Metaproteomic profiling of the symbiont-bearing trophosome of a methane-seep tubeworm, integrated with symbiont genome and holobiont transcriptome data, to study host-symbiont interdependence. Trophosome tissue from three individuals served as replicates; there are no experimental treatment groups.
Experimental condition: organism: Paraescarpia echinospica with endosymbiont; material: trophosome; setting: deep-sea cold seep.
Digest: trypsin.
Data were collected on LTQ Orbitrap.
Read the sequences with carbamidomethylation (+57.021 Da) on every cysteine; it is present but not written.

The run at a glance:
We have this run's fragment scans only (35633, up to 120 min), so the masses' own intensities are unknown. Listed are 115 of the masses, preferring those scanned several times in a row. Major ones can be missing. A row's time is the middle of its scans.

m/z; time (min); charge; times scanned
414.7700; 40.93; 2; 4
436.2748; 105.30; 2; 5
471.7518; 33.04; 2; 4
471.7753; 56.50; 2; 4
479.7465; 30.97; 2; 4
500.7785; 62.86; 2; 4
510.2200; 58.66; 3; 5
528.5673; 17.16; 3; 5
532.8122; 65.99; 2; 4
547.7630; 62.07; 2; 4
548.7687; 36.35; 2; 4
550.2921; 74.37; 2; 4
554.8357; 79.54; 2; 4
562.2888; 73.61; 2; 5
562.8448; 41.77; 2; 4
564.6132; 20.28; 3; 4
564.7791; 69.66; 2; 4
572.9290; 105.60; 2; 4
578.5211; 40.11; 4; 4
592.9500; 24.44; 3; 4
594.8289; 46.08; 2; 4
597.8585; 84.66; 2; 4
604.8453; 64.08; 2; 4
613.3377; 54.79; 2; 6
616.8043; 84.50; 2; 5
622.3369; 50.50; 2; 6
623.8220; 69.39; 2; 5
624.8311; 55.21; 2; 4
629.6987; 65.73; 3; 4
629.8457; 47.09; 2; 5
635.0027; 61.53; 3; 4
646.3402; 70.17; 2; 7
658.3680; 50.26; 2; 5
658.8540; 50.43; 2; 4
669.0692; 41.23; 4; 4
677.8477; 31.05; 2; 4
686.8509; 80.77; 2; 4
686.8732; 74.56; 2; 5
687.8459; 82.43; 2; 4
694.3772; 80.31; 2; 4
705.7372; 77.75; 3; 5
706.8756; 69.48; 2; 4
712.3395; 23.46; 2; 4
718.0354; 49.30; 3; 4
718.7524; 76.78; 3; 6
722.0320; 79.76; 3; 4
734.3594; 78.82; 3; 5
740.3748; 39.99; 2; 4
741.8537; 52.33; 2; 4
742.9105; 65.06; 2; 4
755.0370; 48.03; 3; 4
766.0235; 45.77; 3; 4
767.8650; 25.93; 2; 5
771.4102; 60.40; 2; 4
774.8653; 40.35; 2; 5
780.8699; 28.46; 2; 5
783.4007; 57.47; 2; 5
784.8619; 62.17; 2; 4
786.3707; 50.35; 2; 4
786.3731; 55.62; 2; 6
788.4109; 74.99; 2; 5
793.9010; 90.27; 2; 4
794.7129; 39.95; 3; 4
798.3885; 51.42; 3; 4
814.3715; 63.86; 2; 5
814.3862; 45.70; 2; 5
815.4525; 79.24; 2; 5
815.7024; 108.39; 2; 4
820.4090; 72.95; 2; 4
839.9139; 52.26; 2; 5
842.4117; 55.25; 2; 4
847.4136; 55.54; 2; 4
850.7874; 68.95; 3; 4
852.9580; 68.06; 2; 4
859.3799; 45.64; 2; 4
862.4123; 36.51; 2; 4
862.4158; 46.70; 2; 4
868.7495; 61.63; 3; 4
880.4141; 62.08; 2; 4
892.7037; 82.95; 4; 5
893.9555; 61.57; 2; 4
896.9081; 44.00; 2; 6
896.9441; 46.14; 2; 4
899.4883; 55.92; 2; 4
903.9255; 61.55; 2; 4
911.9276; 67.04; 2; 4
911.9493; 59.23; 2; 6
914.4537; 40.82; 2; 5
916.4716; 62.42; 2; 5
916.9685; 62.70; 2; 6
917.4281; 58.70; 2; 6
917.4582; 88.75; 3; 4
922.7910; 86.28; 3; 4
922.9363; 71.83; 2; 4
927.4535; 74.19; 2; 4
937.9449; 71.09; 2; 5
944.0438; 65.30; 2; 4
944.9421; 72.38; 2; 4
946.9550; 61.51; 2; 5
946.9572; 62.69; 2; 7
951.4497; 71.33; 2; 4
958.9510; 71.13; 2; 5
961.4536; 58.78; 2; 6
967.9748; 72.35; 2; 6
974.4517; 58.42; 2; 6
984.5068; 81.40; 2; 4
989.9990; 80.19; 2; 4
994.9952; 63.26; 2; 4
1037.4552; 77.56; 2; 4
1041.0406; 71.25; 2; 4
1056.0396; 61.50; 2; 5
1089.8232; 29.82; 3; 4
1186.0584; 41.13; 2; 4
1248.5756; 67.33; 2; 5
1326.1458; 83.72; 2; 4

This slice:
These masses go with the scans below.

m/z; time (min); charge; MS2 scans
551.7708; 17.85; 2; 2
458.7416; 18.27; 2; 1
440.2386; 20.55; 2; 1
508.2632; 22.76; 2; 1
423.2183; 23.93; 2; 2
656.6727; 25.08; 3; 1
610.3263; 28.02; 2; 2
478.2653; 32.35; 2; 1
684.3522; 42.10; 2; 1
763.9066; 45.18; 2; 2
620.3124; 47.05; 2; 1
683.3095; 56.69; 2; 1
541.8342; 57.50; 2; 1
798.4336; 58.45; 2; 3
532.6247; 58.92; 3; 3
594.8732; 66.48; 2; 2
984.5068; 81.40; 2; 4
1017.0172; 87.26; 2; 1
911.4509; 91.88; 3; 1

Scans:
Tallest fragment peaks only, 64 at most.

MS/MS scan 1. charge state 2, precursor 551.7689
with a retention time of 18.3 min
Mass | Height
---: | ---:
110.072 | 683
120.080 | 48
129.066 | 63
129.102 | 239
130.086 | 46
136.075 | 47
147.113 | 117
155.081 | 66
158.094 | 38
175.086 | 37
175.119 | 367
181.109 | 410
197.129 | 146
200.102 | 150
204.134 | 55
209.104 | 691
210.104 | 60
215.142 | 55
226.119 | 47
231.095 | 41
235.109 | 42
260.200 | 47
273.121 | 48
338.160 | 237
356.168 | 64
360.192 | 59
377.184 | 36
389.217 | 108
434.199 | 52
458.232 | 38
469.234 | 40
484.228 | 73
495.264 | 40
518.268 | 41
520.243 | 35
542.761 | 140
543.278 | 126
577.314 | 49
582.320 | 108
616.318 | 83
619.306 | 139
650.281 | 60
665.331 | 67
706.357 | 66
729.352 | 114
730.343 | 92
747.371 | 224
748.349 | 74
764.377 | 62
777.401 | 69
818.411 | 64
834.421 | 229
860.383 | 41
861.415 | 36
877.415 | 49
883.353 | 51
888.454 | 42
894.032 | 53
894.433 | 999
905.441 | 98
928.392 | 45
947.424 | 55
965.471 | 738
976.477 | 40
Top candidate: HAFQTEVDR
Match probability: 99%
Close rivals: none in contention
Assigned peaks: [(110.072, "imm(H)"), (120.080, "imm(F)"), (158.094, "y1-17"), (175.119, "y1"), (181.109, "a2"), (209.104, "b2"), (273.121, "y2-17"), (338.160, "b3-18"), (356.168, "b3"), (377.184, "int. FQT"), (389.217, "y3"), (484.228, "b4"), (542.761, "p-18(2+)"), (619.306, "y5"), (729.352, "y6-18"), (730.343, "y6-17"), (747.371, "y6"), (894.433, "y7"), (965.471, "y8")]

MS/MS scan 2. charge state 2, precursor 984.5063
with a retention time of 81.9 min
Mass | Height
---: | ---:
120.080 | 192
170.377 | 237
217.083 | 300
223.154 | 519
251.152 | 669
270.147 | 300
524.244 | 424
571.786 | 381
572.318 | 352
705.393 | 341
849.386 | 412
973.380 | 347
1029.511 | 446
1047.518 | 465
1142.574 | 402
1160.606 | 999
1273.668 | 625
Top candidate: HLPEDLSGPTLIATSESSL at M+1
Match probability: 60%
Close rivals: none in contention
Assigned peaks: [(217.083, "int. SE"), (223.154, "a2"), (251.152, "b2"), (571.786, "b11-18(2+)"), (1029.511, "b10-18"), (1047.518, "b10"), (1142.574, "b11-18"), (1160.606, "b11"), (1273.668, "b12")]

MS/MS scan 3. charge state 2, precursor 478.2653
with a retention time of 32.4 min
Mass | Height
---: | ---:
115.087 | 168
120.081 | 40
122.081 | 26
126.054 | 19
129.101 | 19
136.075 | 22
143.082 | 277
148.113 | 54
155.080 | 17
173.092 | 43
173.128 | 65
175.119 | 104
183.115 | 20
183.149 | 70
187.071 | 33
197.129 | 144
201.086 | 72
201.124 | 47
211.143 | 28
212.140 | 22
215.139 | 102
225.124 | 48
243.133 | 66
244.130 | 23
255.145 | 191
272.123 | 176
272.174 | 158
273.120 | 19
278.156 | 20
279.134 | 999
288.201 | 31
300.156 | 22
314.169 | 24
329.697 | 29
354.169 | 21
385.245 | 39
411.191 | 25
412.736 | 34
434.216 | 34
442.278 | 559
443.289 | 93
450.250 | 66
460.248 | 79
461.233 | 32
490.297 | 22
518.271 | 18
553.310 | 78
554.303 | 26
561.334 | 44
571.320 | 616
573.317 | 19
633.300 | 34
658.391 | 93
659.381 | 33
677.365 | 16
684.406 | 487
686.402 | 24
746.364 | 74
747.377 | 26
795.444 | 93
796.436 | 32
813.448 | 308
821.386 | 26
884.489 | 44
Top candidate: AAELEGLPR
Match probability: 99%
Close rivals: none in contention
Assigned peaks: [(115.087, "a2"), (143.082, "b2"), (173.092, "int. AE-28"), (175.119, "y1"), (183.149, "int. LP-28"), (187.071, "int. EG"), (201.086, "int. AE"), (211.143, "int. LP"), (215.139, "int. EL-28"), (225.124, "int. EL-18"), (243.133, "int. EL"), (244.130, "a3"), (255.145, "y2-17"), (272.123, "b3"), (272.174, "y2"), (300.156, "int. LEG"), (314.169, "int. AEL"), (442.278, "y4"), (553.310, "y5-18"), (571.320, "y5"), (684.406, "y6"), (795.444, "y7-18"), (813.448, "y7"), (884.489, "y8")]

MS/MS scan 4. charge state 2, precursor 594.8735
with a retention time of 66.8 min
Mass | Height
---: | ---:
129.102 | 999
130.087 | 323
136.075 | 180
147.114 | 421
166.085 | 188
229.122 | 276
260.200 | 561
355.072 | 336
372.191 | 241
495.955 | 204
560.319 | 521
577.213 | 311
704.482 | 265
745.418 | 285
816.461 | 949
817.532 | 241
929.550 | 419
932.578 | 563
Top candidate: KQDLIFAILK
Match probability: 99%
Close rivals: none in contention
Assigned peaks: [(129.102, "y1-18"), (130.087, "y1-17"), (147.114, "y1"), (229.122, "int. DL"), (260.200, "y2"), (372.191, "b3"), (704.482, "y6"), (745.418, "b6"), (816.461, "b7"), (929.550, "b8"), (932.578, "y8")]

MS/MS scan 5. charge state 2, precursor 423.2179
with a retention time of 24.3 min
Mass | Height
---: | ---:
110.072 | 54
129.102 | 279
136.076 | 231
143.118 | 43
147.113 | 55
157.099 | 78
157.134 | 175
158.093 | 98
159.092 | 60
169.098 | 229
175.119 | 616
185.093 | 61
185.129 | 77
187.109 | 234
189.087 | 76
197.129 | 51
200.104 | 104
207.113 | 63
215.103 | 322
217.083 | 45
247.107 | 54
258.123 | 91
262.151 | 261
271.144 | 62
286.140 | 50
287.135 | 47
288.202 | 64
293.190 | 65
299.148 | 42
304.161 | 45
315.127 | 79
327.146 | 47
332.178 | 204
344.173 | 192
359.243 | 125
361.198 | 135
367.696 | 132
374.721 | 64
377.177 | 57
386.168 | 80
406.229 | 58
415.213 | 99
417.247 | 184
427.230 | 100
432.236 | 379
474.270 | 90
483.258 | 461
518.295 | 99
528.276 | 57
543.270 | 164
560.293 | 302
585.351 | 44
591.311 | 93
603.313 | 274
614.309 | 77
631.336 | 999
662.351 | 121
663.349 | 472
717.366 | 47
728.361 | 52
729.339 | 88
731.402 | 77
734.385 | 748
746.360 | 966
Top candidate: VDAQAWR
Match probability: 99%
Close rivals: none in contention
Assigned peaks: [(158.093, "y1-17"), (159.092, "imm(W)"), (175.119, "y1"), (187.109, "a2"), (200.104, "int. AQ"), (215.103, "b2"), (258.123, "int. AW"), (286.140, "b3"), (344.173, "y2-17"), (361.198, "y2"), (386.168, "int. DAQA"), (415.213, "y3-17"), (432.236, "y3"), (543.270, "y4-17"), (560.293, "y4"), (614.309, "y5-17"), (631.336, "y5"), (729.339, "y6-17"), (746.360, "y6")]

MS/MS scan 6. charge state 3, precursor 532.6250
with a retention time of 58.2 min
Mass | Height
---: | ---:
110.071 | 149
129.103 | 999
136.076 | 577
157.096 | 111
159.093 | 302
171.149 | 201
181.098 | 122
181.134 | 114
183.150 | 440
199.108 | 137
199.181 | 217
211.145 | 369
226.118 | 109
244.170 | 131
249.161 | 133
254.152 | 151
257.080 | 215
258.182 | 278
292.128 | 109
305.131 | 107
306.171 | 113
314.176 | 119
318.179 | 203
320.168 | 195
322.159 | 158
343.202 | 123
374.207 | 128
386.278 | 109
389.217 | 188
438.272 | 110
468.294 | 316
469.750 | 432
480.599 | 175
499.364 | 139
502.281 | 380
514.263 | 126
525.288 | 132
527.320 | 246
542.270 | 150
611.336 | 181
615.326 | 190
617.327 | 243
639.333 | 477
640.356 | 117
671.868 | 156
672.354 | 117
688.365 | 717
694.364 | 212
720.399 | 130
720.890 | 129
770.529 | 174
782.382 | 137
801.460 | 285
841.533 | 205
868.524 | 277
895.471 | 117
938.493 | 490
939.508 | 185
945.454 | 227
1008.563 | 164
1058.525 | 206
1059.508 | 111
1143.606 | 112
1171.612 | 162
Top candidate: GVPLYQHIADLAGNK
Match probability: 99%
Close rivals: none in contention
Assigned peaks: [(110.071, "imm(H)"), (129.103, "a2"), (136.076, "imm(Y)"), (157.096, "b2"), (254.152, "b3"), (318.179, "y3"), (374.207, "int. PLY"), (389.217, "y4"), (469.750, "y9(2+)"), (480.599, "y13(3+)"), (615.326, "y11(2+)"), (617.327, "y6"), (639.333, "int. PLYQH"), (640.356, "b6-18"), (671.868, "y12(2+)"), (688.365, "y7"), (720.399, "y13(2+)"), (801.460, "y8"), (938.493, "y9")]

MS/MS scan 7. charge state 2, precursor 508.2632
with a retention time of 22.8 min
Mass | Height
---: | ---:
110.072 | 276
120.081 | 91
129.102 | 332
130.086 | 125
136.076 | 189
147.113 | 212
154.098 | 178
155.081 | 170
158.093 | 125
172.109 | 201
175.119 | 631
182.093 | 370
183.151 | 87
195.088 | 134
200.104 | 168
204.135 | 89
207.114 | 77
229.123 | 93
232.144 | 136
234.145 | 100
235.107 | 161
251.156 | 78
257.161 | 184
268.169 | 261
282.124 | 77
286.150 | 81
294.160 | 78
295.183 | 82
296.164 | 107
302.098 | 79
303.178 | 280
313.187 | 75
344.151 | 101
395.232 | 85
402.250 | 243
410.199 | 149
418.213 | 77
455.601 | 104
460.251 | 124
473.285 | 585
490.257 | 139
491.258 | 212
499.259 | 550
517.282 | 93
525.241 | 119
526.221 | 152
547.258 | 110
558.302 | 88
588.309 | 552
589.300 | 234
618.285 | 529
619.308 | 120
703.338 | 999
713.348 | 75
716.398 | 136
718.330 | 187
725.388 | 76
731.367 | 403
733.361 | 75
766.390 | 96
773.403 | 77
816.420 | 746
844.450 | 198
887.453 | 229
Top candidate: QAIDDAVAGR
Match probability: 99%
Close rivals: none in contention
Assigned peaks: [(158.093, "y1-17"), (172.109, "a2"), (175.119, "y1"), (182.093, "b2-18"), (200.104, "b2"), (232.144, "y2"), (286.150, "y3-17"), (296.164, "b3-17"), (302.098, "int. DDA"), (303.178, "y3"), (313.187, "b3"), (402.250, "y4"), (410.199, "b4-18"), (473.285, "y5"), (499.259, "p-18(2+)"), (526.221, "b5-17"), (588.309, "y6"), (703.338, "y7"), (713.348, "b7"), (816.420, "y8"), (887.453, "y9")]

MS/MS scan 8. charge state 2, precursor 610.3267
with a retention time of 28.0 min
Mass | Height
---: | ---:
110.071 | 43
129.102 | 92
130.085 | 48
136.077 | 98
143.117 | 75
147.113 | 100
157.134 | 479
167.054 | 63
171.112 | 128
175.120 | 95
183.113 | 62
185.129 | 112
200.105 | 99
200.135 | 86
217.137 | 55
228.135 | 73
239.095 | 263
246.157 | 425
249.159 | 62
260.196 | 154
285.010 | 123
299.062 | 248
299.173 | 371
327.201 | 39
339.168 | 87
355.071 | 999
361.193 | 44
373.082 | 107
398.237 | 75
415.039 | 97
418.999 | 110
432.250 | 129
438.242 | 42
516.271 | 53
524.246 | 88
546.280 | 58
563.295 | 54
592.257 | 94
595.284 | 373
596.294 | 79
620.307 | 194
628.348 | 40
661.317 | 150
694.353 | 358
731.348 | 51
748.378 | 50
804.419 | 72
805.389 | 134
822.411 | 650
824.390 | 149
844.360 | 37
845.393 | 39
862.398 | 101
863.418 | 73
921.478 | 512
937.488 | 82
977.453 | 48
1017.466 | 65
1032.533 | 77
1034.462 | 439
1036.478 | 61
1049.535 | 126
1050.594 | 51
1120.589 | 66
Top candidate: VAQVQVAYDAR
Match probability: 99%
Close rivals: none in contention
Assigned peaks: [(136.077, "imm(Y)"), (143.117, "a2"), (171.112, "b2"), (175.120, "y1"), (246.157, "y2"), (299.173, "b3"), (327.201, "int. VQV"), (339.168, "y6-17(2+)"), (398.237, "b4"), (516.271, "y9-18(2+)"), (524.246, "y4"), (595.284, "y5"), (694.353, "y6"), (805.389, "y7-17"), (822.411, "y7"), (921.478, "y8"), (1049.535, "y9"), (1120.589, "y10")]

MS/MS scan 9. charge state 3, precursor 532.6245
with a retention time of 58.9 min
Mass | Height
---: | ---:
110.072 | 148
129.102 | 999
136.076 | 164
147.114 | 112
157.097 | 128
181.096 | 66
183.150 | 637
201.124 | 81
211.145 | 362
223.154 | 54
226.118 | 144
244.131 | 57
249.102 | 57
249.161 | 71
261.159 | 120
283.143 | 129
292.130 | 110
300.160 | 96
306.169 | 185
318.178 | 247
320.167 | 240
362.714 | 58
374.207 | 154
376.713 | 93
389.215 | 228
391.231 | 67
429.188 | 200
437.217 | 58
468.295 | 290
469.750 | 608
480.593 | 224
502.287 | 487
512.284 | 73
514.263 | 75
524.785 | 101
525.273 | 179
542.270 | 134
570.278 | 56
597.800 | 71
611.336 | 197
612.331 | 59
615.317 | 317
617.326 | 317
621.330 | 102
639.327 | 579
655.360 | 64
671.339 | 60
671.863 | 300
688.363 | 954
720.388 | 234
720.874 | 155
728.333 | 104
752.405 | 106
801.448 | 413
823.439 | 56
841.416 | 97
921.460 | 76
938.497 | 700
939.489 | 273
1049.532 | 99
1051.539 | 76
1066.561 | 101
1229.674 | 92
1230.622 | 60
The same precursor as scan 6. Shared peaks include scan 6's y7, y8, y9, y9(2+), y11(2+), y12(2+), y13(2+) and y13(3+).
Top candidate: GVPLYQHIADLAGNK
Match probability: 99%
Close rivals: none in contention
Assigned peaks: [(110.072, "imm(H)"), (129.102, "a2"), (136.076, "imm(Y)"), (147.114, "y1"), (157.097, "b2"), (183.150, "int. PL-28"), (211.145, "int. PL"), (244.131, "y2-17"), (261.159, "y2"), (292.130, "int. YQ"), (300.160, "y6-18(2+)"), (318.178, "y3"), (374.207, "int. PLY"), (389.215, "y4"), (429.188, "int. YQH"), (437.217, "int. HIAD"), (469.750, "y9(2+)"), (480.593, "y13(3+)"), (512.284, "b5-18"), (524.785, "y10-18(2+)"), (525.273, "y10-17(2+)"), (542.270, "int. LYQH"), (615.317, "y11(2+)"), (617.326, "y6"), (639.327, "int. PLYQH"), (671.339, "y7-17"), (671.863, "y12(2+)"), (688.363, "y7"), (720.388, "y13(2+)"), (752.405, "int. PLYQHI"), (801.448, "y8"), (938.497, "y9"), (1049.532, "y10-17"), (1066.561, "y10")]

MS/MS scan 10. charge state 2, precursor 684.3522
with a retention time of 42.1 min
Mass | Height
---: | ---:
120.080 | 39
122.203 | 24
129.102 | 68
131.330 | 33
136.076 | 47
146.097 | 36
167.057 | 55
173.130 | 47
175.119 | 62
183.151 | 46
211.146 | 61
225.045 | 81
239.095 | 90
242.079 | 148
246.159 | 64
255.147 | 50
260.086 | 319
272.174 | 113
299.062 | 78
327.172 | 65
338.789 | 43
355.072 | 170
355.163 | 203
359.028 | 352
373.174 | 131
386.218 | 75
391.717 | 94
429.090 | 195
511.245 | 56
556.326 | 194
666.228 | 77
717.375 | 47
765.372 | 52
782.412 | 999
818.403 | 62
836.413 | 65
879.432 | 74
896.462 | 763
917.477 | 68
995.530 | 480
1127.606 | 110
Top candidate: DGSIVNPEGINPR
Match probability: 99%
Close rivals: none in contention
Assigned peaks: [(175.119, "y1"), (242.079, "b3-18"), (255.147, "y2-17"), (260.086, "b3"), (272.174, "y2"), (355.163, "b4-18"), (373.174, "b4"), (386.218, "y3"), (391.717, "y7(2+)"), (556.326, "y5"), (782.412, "y7"), (879.432, "y8-17"), (896.462, "y8"), (995.530, "y9")]

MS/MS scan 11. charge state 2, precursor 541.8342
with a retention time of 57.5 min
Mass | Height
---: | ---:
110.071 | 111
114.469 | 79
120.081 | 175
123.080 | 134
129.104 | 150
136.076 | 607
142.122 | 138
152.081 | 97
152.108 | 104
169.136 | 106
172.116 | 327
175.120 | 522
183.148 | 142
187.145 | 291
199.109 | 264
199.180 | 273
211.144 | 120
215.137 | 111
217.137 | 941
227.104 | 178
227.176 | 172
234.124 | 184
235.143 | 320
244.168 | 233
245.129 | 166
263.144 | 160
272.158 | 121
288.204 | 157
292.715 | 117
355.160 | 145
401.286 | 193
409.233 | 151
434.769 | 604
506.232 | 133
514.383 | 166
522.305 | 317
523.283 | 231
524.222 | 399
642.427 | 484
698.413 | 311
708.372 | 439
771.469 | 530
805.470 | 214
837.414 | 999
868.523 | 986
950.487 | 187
Top candidate: LTPEQILIR
Match probability: 99%
Close rivals: none in contention
Assigned peaks: [(175.120, "y1"), (187.145, "a2"), (215.137, "b2"), (288.204, "y2"), (355.160, "int. PEQ"), (401.286, "y3"), (434.769, "y7(2+)"), (642.427, "y5"), (771.469, "y6"), (868.523, "y7")]

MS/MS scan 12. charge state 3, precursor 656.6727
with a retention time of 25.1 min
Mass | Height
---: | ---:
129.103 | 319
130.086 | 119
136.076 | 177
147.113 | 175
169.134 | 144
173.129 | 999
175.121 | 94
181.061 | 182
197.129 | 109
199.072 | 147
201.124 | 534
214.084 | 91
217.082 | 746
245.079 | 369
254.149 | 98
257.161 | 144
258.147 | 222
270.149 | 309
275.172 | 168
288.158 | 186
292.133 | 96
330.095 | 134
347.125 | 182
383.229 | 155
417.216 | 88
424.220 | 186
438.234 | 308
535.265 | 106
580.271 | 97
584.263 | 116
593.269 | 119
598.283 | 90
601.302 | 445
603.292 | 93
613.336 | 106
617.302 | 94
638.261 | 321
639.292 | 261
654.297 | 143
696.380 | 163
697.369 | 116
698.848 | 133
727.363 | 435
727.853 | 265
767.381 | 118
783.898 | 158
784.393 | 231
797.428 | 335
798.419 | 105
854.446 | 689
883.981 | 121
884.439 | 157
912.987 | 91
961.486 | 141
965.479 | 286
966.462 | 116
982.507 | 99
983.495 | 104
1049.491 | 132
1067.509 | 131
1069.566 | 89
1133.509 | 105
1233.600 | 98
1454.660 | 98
Top candidate: TVSIIGYGSQGHAHANNLK at M+1
Match probability: 45%
Close rivals: TVSIIGYGSQ(+0.98)GHAHANNLK [5%]
Either deamidation, or the instrument picked a heavier isotope.
Assigned peaks, assuming the first: [(129.103, "y1-18"), (130.086, "y1-17"), (136.076, "imm(Y)"), (147.113, "y1"), (173.129, "a2"), (201.124, "b2"), (270.149, "b3-18"), (288.158, "b3"), (383.229, "b4-18"), (617.302, "y12(2+)"), (696.380, "y6"), (698.848, "y13(2+)"), (727.363, "y14(2+)"), (783.898, "y15(2+)"), (784.393, "y15(2+) isotope"), (961.486, "y9"), (1233.600, "y12")]

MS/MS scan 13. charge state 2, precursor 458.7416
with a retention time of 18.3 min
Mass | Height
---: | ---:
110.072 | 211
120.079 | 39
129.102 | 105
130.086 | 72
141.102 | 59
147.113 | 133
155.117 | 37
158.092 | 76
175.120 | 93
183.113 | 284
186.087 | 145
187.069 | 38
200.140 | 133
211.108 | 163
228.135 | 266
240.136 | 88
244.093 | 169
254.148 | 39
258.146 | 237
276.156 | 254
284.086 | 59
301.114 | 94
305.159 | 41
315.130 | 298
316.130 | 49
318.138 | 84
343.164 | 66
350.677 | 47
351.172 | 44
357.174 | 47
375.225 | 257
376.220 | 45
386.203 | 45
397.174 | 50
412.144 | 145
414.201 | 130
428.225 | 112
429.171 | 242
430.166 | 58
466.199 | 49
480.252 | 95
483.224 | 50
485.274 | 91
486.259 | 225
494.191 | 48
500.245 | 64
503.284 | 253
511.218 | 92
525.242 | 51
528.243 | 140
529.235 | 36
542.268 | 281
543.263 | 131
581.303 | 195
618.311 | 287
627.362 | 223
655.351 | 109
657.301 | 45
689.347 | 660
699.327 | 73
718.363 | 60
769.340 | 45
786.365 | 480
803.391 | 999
Top candidate: INADQVEK
Match probability: 99%
Close rivals: none in contention
Assigned peaks: [(129.102, "y1-18"), (130.086, "y1-17"), (147.113, "y1"), (158.092, "int. NA-28"), (186.087, "int. NA"), (200.140, "a2"), (211.108, "b2-17"), (228.135, "b2"), (244.093, "int. DQ"), (258.146, "y2-18"), (276.156, "y2"), (301.114, "int. NAD"), (315.130, "int. ADQ"), (343.164, "int. DQV"), (375.225, "y3"), (386.203, "a4"), (397.174, "b4-17"), (414.201, "b4"), (429.171, "int. NADQ"), (485.274, "y4-18"), (486.259, "y4-17"), (503.284, "y4"), (618.311, "y5"), (689.347, "y6"), (786.365, "y7-17"), (803.391, "y7")]

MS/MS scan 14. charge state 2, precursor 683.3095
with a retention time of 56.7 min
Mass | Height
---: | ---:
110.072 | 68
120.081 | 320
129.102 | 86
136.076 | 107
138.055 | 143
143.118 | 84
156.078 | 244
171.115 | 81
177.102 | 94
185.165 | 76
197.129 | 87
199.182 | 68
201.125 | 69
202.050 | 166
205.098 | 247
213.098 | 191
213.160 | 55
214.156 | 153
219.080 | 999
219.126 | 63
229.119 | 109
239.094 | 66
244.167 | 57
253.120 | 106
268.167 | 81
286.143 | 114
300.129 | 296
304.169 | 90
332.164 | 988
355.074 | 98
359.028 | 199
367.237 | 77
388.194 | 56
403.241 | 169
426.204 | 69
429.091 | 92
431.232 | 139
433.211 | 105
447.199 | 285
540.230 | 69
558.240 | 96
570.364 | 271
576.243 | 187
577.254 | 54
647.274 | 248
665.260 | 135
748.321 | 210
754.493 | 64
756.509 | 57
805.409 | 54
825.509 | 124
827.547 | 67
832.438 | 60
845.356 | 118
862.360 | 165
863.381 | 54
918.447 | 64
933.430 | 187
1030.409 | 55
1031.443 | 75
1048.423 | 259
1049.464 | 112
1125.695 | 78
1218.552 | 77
Top candidate: FGLDANTAEFSGH
Match probability: 99%
Close rivals: none in contention
Assigned peaks: [(110.072, "imm(H)"), (120.081, "imm(F)"), (156.078, "y1"), (177.102, "a2"), (205.098, "b2"), (213.098, "y2"), (300.129, "y3"), (433.211, "b4"), (447.199, "y4"), (558.240, "y5-18"), (576.243, "y5"), (647.274, "y6"), (748.321, "y7"), (845.356, "y8-17"), (862.360, "y8"), (1030.409, "y10-18"), (1048.423, "y10"), (1049.464, "b10-17"), (1218.552, "y12")]

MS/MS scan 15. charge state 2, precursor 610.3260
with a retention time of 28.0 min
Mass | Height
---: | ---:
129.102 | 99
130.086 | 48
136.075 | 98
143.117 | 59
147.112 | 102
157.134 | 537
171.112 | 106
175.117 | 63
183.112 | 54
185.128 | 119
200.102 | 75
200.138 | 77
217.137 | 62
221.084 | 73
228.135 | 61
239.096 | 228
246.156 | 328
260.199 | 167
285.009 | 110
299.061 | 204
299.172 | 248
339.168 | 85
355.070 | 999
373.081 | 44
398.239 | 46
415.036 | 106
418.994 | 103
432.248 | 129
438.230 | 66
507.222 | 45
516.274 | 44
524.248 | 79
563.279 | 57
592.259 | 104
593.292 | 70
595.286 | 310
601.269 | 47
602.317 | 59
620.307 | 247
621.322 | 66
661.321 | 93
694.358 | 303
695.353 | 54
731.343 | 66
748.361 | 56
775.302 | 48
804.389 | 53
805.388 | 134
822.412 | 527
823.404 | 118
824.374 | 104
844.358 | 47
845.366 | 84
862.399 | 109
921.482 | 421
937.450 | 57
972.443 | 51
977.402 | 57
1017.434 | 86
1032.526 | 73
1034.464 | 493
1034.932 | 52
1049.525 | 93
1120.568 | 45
The same precursor as scan 8 and at about the same time. The peaks in common include that scan's y2, y4, y5, y6, y7, y8, y9 and y10.
Top candidate: VAQVQVAYDAR
Match probability: 99%
Close rivals: none in contention
Assigned peaks: [(136.075, "imm(Y)"), (143.117, "a2"), (171.112, "b2"), (175.117, "y1"), (246.156, "y2"), (299.172, "b3"), (339.168, "y6-17(2+)"), (398.239, "b4"), (507.222, "y4-17"), (516.274, "y9-18(2+)"), (524.248, "y4"), (595.286, "y5"), (694.358, "y6"), (804.389, "y7-18"), (805.388, "y7-17"), (822.412, "y7"), (921.482, "y8"), (1032.526, "y9-17"), (1049.525, "y9"), (1120.568, "y10")]

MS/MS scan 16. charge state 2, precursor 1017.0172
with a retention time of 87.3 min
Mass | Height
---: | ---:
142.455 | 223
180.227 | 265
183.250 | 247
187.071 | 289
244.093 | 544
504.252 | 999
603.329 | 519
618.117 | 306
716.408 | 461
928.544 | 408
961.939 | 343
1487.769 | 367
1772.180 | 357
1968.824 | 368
Top candidate: DAGLSTSDIDEVILVGGQSR at M+1
Match probability: 90%
Close rivals: none in contention
Assigned peaks: [(187.071, "b2"), (244.093, "b3"), (504.252, "y5"), (603.329, "y6"), (716.408, "y7"), (928.544, "y9"), (1487.769, "y14")]

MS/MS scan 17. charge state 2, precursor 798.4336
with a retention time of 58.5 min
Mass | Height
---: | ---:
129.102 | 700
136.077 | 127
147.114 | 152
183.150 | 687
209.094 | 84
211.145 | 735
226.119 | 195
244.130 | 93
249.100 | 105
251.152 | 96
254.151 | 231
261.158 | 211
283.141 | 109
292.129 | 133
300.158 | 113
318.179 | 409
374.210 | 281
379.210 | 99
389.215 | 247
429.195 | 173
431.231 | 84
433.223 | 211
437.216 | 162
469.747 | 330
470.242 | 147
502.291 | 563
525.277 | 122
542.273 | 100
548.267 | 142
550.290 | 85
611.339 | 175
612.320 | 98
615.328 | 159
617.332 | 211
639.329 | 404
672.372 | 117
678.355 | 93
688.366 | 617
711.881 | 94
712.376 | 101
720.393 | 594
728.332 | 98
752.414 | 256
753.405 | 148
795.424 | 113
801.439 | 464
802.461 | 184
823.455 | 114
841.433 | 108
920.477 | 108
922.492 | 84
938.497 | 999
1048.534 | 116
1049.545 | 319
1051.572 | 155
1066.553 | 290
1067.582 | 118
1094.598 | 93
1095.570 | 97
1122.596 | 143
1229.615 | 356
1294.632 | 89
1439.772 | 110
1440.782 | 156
The same neutral mass as scan 6, at another charge and at about the same time. Recurring here: that scan's b3, y3, y4, y6, y7, y9, y11(2+) and y13(2+).
Top candidate: GVPLYQHIADLAGNK
Match probability: 99%
Close rivals: none in contention
Assigned peaks: [(129.102, "a2"), (136.077, "imm(Y)"), (147.114, "y1"), (183.150, "int. PL-28"), (211.145, "int. PL"), (244.130, "y2-17"), (251.152, "int. HI"), (254.151, "b3"), (261.158, "y2"), (292.129, "int. YQ"), (300.158, "int. IAD"), (318.179, "y3"), (374.210, "int. PLY"), (379.210, "int. QHI"), (389.215, "y4"), (437.216, "int. HIAD"), (502.291, "y5"), (525.277, "y10-17(2+)"), (542.273, "int. LYQH"), (615.328, "y11(2+)"), (617.332, "y6"), (639.329, "int. PLYQH"), (688.366, "y7"), (711.881, "y13-17(2+)"), (720.393, "y13(2+)"), (752.414, "int. PLYQHI"), (795.424, "b7"), (801.439, "y8"), (920.477, "y9-18"), (938.497, "y9"), (1048.534, "y10-18"), (1049.545, "y10-17"), (1066.553, "y10"), (1229.615, "y11"), (1439.772, "y13"), (1440.782, "y13 isotope")]

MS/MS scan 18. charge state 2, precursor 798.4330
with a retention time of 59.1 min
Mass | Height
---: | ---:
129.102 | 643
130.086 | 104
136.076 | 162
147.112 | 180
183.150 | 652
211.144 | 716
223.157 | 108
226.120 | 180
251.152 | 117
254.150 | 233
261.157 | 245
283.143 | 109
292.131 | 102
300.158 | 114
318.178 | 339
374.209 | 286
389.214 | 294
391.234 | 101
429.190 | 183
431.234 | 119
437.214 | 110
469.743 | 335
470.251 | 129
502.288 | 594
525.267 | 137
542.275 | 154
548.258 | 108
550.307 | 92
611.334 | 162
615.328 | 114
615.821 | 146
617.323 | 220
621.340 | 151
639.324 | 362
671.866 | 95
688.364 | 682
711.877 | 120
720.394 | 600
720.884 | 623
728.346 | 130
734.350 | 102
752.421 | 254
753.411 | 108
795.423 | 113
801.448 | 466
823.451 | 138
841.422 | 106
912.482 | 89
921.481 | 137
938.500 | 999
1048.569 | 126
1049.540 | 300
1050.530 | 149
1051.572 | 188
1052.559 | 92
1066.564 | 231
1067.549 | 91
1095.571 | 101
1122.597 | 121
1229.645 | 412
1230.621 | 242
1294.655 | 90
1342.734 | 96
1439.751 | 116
The same neutral mass as scan 9, at another charge and at about the same time. Shared peaks include scan 9's y6, y7, y8, y9, y10, y11(2+), y12(2+) and y13(2+).
Top candidate: GVPLYQHIADLAGNK
Match probability: 99%
Close rivals: none in contention
Assigned peaks: [(129.102, "a2"), (130.086, "y1-17"), (136.076, "imm(Y)"), (147.112, "y1"), (183.150, "int. PL-28"), (211.144, "int. PL"), (223.157, "int. HI-28"), (251.152, "int. HI"), (254.150, "b3"), (261.157, "y2"), (292.131, "int. YQ"), (300.158, "int. IAD"), (318.178, "y3"), (374.209, "int. PLY"), (389.214, "y4"), (429.190, "int. YQH"), (437.214, "int. HIAD"), (525.267, "y10-17(2+)"), (542.275, "int. LYQH"), (615.328, "y11(2+)"), (617.323, "y6"), (639.324, "int. PLYQH"), (671.866, "y12(2+)"), (688.364, "y7"), (711.877, "y13-17(2+)"), (720.394, "y13(2+)"), (795.423, "b7"), (801.448, "y8"), (921.481, "y9-17"), (938.500, "y9"), (1048.569, "y10-18"), (1049.540, "y10-17"), (1066.564, "y10"), (1229.645, "y11"), (1342.734, "y12"), (1439.751, "y13")]

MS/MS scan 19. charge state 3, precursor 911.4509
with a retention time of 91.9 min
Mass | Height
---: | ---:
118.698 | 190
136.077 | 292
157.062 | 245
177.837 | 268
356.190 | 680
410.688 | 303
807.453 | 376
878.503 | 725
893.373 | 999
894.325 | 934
Top candidate: INQVSVGSCTNSSYENIASFAELLK at M+1
Match probability: 60%
Close rivals: none in contention
Assigned peaks: [(136.077, "imm(Y)"), (356.190, "b3"), (807.453, "y7"), (878.503, "y8")]

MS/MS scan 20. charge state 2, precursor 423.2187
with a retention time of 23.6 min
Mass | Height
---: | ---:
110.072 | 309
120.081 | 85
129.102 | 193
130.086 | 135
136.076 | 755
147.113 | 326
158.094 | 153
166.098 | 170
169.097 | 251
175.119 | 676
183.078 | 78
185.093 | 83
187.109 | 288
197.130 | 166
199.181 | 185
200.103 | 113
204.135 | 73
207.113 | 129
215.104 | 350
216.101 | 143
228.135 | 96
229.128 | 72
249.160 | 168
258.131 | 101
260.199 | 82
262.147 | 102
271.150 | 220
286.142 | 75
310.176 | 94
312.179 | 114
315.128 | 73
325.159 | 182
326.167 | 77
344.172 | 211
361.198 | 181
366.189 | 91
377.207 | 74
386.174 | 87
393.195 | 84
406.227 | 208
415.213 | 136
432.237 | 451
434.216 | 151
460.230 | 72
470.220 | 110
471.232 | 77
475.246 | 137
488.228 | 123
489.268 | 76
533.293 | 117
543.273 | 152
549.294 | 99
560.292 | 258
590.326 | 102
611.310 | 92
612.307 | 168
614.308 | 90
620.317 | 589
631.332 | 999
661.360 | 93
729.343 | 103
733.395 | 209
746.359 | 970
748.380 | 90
Same precursor as scan 5. The peaks in common include scan 5's b2, b3, y1, y2, y3, y4, y5 and y6.
Top candidate: VDAQAWR
Match probability: 99%
Close rivals: none in contention
Assigned peaks: [(158.094, "y1-17"), (175.119, "y1"), (187.109, "a2"), (200.103, "int. AQ"), (215.104, "b2"), (286.142, "b3"), (315.128, "int. DAQ"), (344.172, "y2-17"), (361.198, "y2"), (415.213, "y3-17"), (432.237, "y3"), (543.273, "y4-17"), (560.292, "y4"), (614.308, "y5-17"), (631.332, "y5"), (729.343, "y6-17"), (746.359, "y6")]

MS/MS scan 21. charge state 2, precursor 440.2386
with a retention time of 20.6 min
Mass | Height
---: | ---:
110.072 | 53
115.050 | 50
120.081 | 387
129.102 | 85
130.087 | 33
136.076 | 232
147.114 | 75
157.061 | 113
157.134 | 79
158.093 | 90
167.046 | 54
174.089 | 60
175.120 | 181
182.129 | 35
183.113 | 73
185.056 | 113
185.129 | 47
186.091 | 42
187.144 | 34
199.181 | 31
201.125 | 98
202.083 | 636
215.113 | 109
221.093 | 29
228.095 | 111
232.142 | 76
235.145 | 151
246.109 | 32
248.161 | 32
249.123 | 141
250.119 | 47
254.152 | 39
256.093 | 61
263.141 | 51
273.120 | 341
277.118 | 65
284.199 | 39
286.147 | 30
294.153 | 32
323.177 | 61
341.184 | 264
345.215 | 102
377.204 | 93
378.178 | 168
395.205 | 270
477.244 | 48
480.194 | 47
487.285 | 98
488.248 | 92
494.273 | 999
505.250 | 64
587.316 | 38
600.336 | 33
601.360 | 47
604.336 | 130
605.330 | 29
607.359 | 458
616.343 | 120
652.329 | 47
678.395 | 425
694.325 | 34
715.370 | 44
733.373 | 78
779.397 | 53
Top candidate: SNAIVYGR
Match probability: 99%
Close rivals: none in contention
Assigned peaks: [(136.076, "imm(Y)"), (157.134, "int. AI-28"), (158.093, "y1-17"), (174.089, "a2"), (175.120, "y1"), (185.056, "b2-17"), (185.129, "int. AI"), (202.083, "b2"), (215.113, "y2-17"), (221.093, "int. YG"), (232.142, "y2"), (235.145, "int. VY-28"), (256.093, "b3-17"), (263.141, "int. VY"), (273.120, "b3"), (284.199, "int. AIV"), (378.178, "y3-17"), (395.205, "y3"), (477.244, "y4-17"), (494.273, "y4"), (607.359, "y5"), (678.395, "y6")]

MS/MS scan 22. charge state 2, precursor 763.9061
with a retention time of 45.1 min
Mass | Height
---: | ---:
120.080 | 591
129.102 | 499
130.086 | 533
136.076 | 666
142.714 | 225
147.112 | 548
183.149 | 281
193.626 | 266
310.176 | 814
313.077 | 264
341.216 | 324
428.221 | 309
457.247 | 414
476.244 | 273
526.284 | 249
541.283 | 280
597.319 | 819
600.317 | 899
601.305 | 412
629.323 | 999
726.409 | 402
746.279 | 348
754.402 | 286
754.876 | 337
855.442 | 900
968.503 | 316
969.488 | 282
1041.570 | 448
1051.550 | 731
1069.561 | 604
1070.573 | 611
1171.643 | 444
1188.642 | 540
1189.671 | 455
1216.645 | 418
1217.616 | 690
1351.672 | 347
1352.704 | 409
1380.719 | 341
Top candidate: RENLSPGTLTFYK at M+1
Match probability: 99%
Close rivals: none in contention
Assigned peaks: [(120.080, "imm(F)"), (129.102, "y1-18"), (130.086, "y1-17"), (136.076, "imm(Y)"), (147.112, "y1"), (310.176, "y2"), (428.221, "b8(2+)"), (457.247, "y3"), (476.244, "b9-17(2+)"), (526.284, "b10-18(2+)"), (600.317, "b5"), (754.402, "p-18(2+)"), (855.442, "b8"), (968.503, "b9"), (1041.570, "a10"), (1051.550, "b10-18"), (1069.561, "b10"), (1070.573, "b10 isotope"), (1188.642, "a11"), (1216.645, "b11"), (1351.672, "y12-18")]

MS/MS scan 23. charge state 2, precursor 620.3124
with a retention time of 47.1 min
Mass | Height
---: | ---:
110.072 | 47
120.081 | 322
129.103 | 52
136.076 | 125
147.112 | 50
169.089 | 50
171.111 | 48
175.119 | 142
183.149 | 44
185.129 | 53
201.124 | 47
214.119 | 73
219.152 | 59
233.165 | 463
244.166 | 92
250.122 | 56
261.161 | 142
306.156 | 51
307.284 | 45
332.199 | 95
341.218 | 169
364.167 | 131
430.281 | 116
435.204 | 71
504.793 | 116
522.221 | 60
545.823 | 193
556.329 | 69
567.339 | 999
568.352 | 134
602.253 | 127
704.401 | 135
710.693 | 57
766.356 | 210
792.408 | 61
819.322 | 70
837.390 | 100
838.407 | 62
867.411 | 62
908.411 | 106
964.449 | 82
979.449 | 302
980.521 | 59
Top candidate: FIAAAFPSACGK
Match probability: 75%
Close rivals: none in contention
Assigned peaks: [(120.081, "imm(F)"), (129.103, "y1-18"), (147.112, "y1"), (214.119, "int. AAA"), (233.165, "a2"), (261.161, "b2"), (332.199, "b3"), (364.167, "y3"), (435.204, "y4"), (602.253, "y6-17"), (766.356, "y7"), (837.390, "y8"), (979.449, "y10")]

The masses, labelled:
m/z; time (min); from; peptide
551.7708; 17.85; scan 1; HAFQTEVDR
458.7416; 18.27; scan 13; INADQVEK
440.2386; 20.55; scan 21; SNAIVYGR
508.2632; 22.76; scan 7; QAIDDAVAGR
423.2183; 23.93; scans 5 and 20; VDAQAWR
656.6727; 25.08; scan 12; TVSIIGYGSQGHAHANNLK at M+1 (only a guess)
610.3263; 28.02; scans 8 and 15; VAQVQVAYDAR
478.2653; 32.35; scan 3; AAELEGLPR
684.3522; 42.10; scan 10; DGSIVNPEGINPR
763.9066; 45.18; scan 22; RENLSPGTLTFYK at M+1
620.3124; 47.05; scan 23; FIAAAFPSACGK (uncertain)
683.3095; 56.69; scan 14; FGLDANTAEFSGH
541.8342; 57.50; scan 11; LTPEQILIR
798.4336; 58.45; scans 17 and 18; GVPLYQHIADLAGNK
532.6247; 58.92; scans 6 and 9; GVPLYQHIADLAGNK
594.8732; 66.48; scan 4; KQDLIFAILK
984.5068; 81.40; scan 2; HLPEDLSGPTLIATSESSL at M+1 (uncertain)
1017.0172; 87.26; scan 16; DAGLSTSDIDEVILVGGQSR at M+1
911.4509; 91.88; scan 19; INQVSVGSCTNSSYENIASFAELLK at M+1 (uncertain)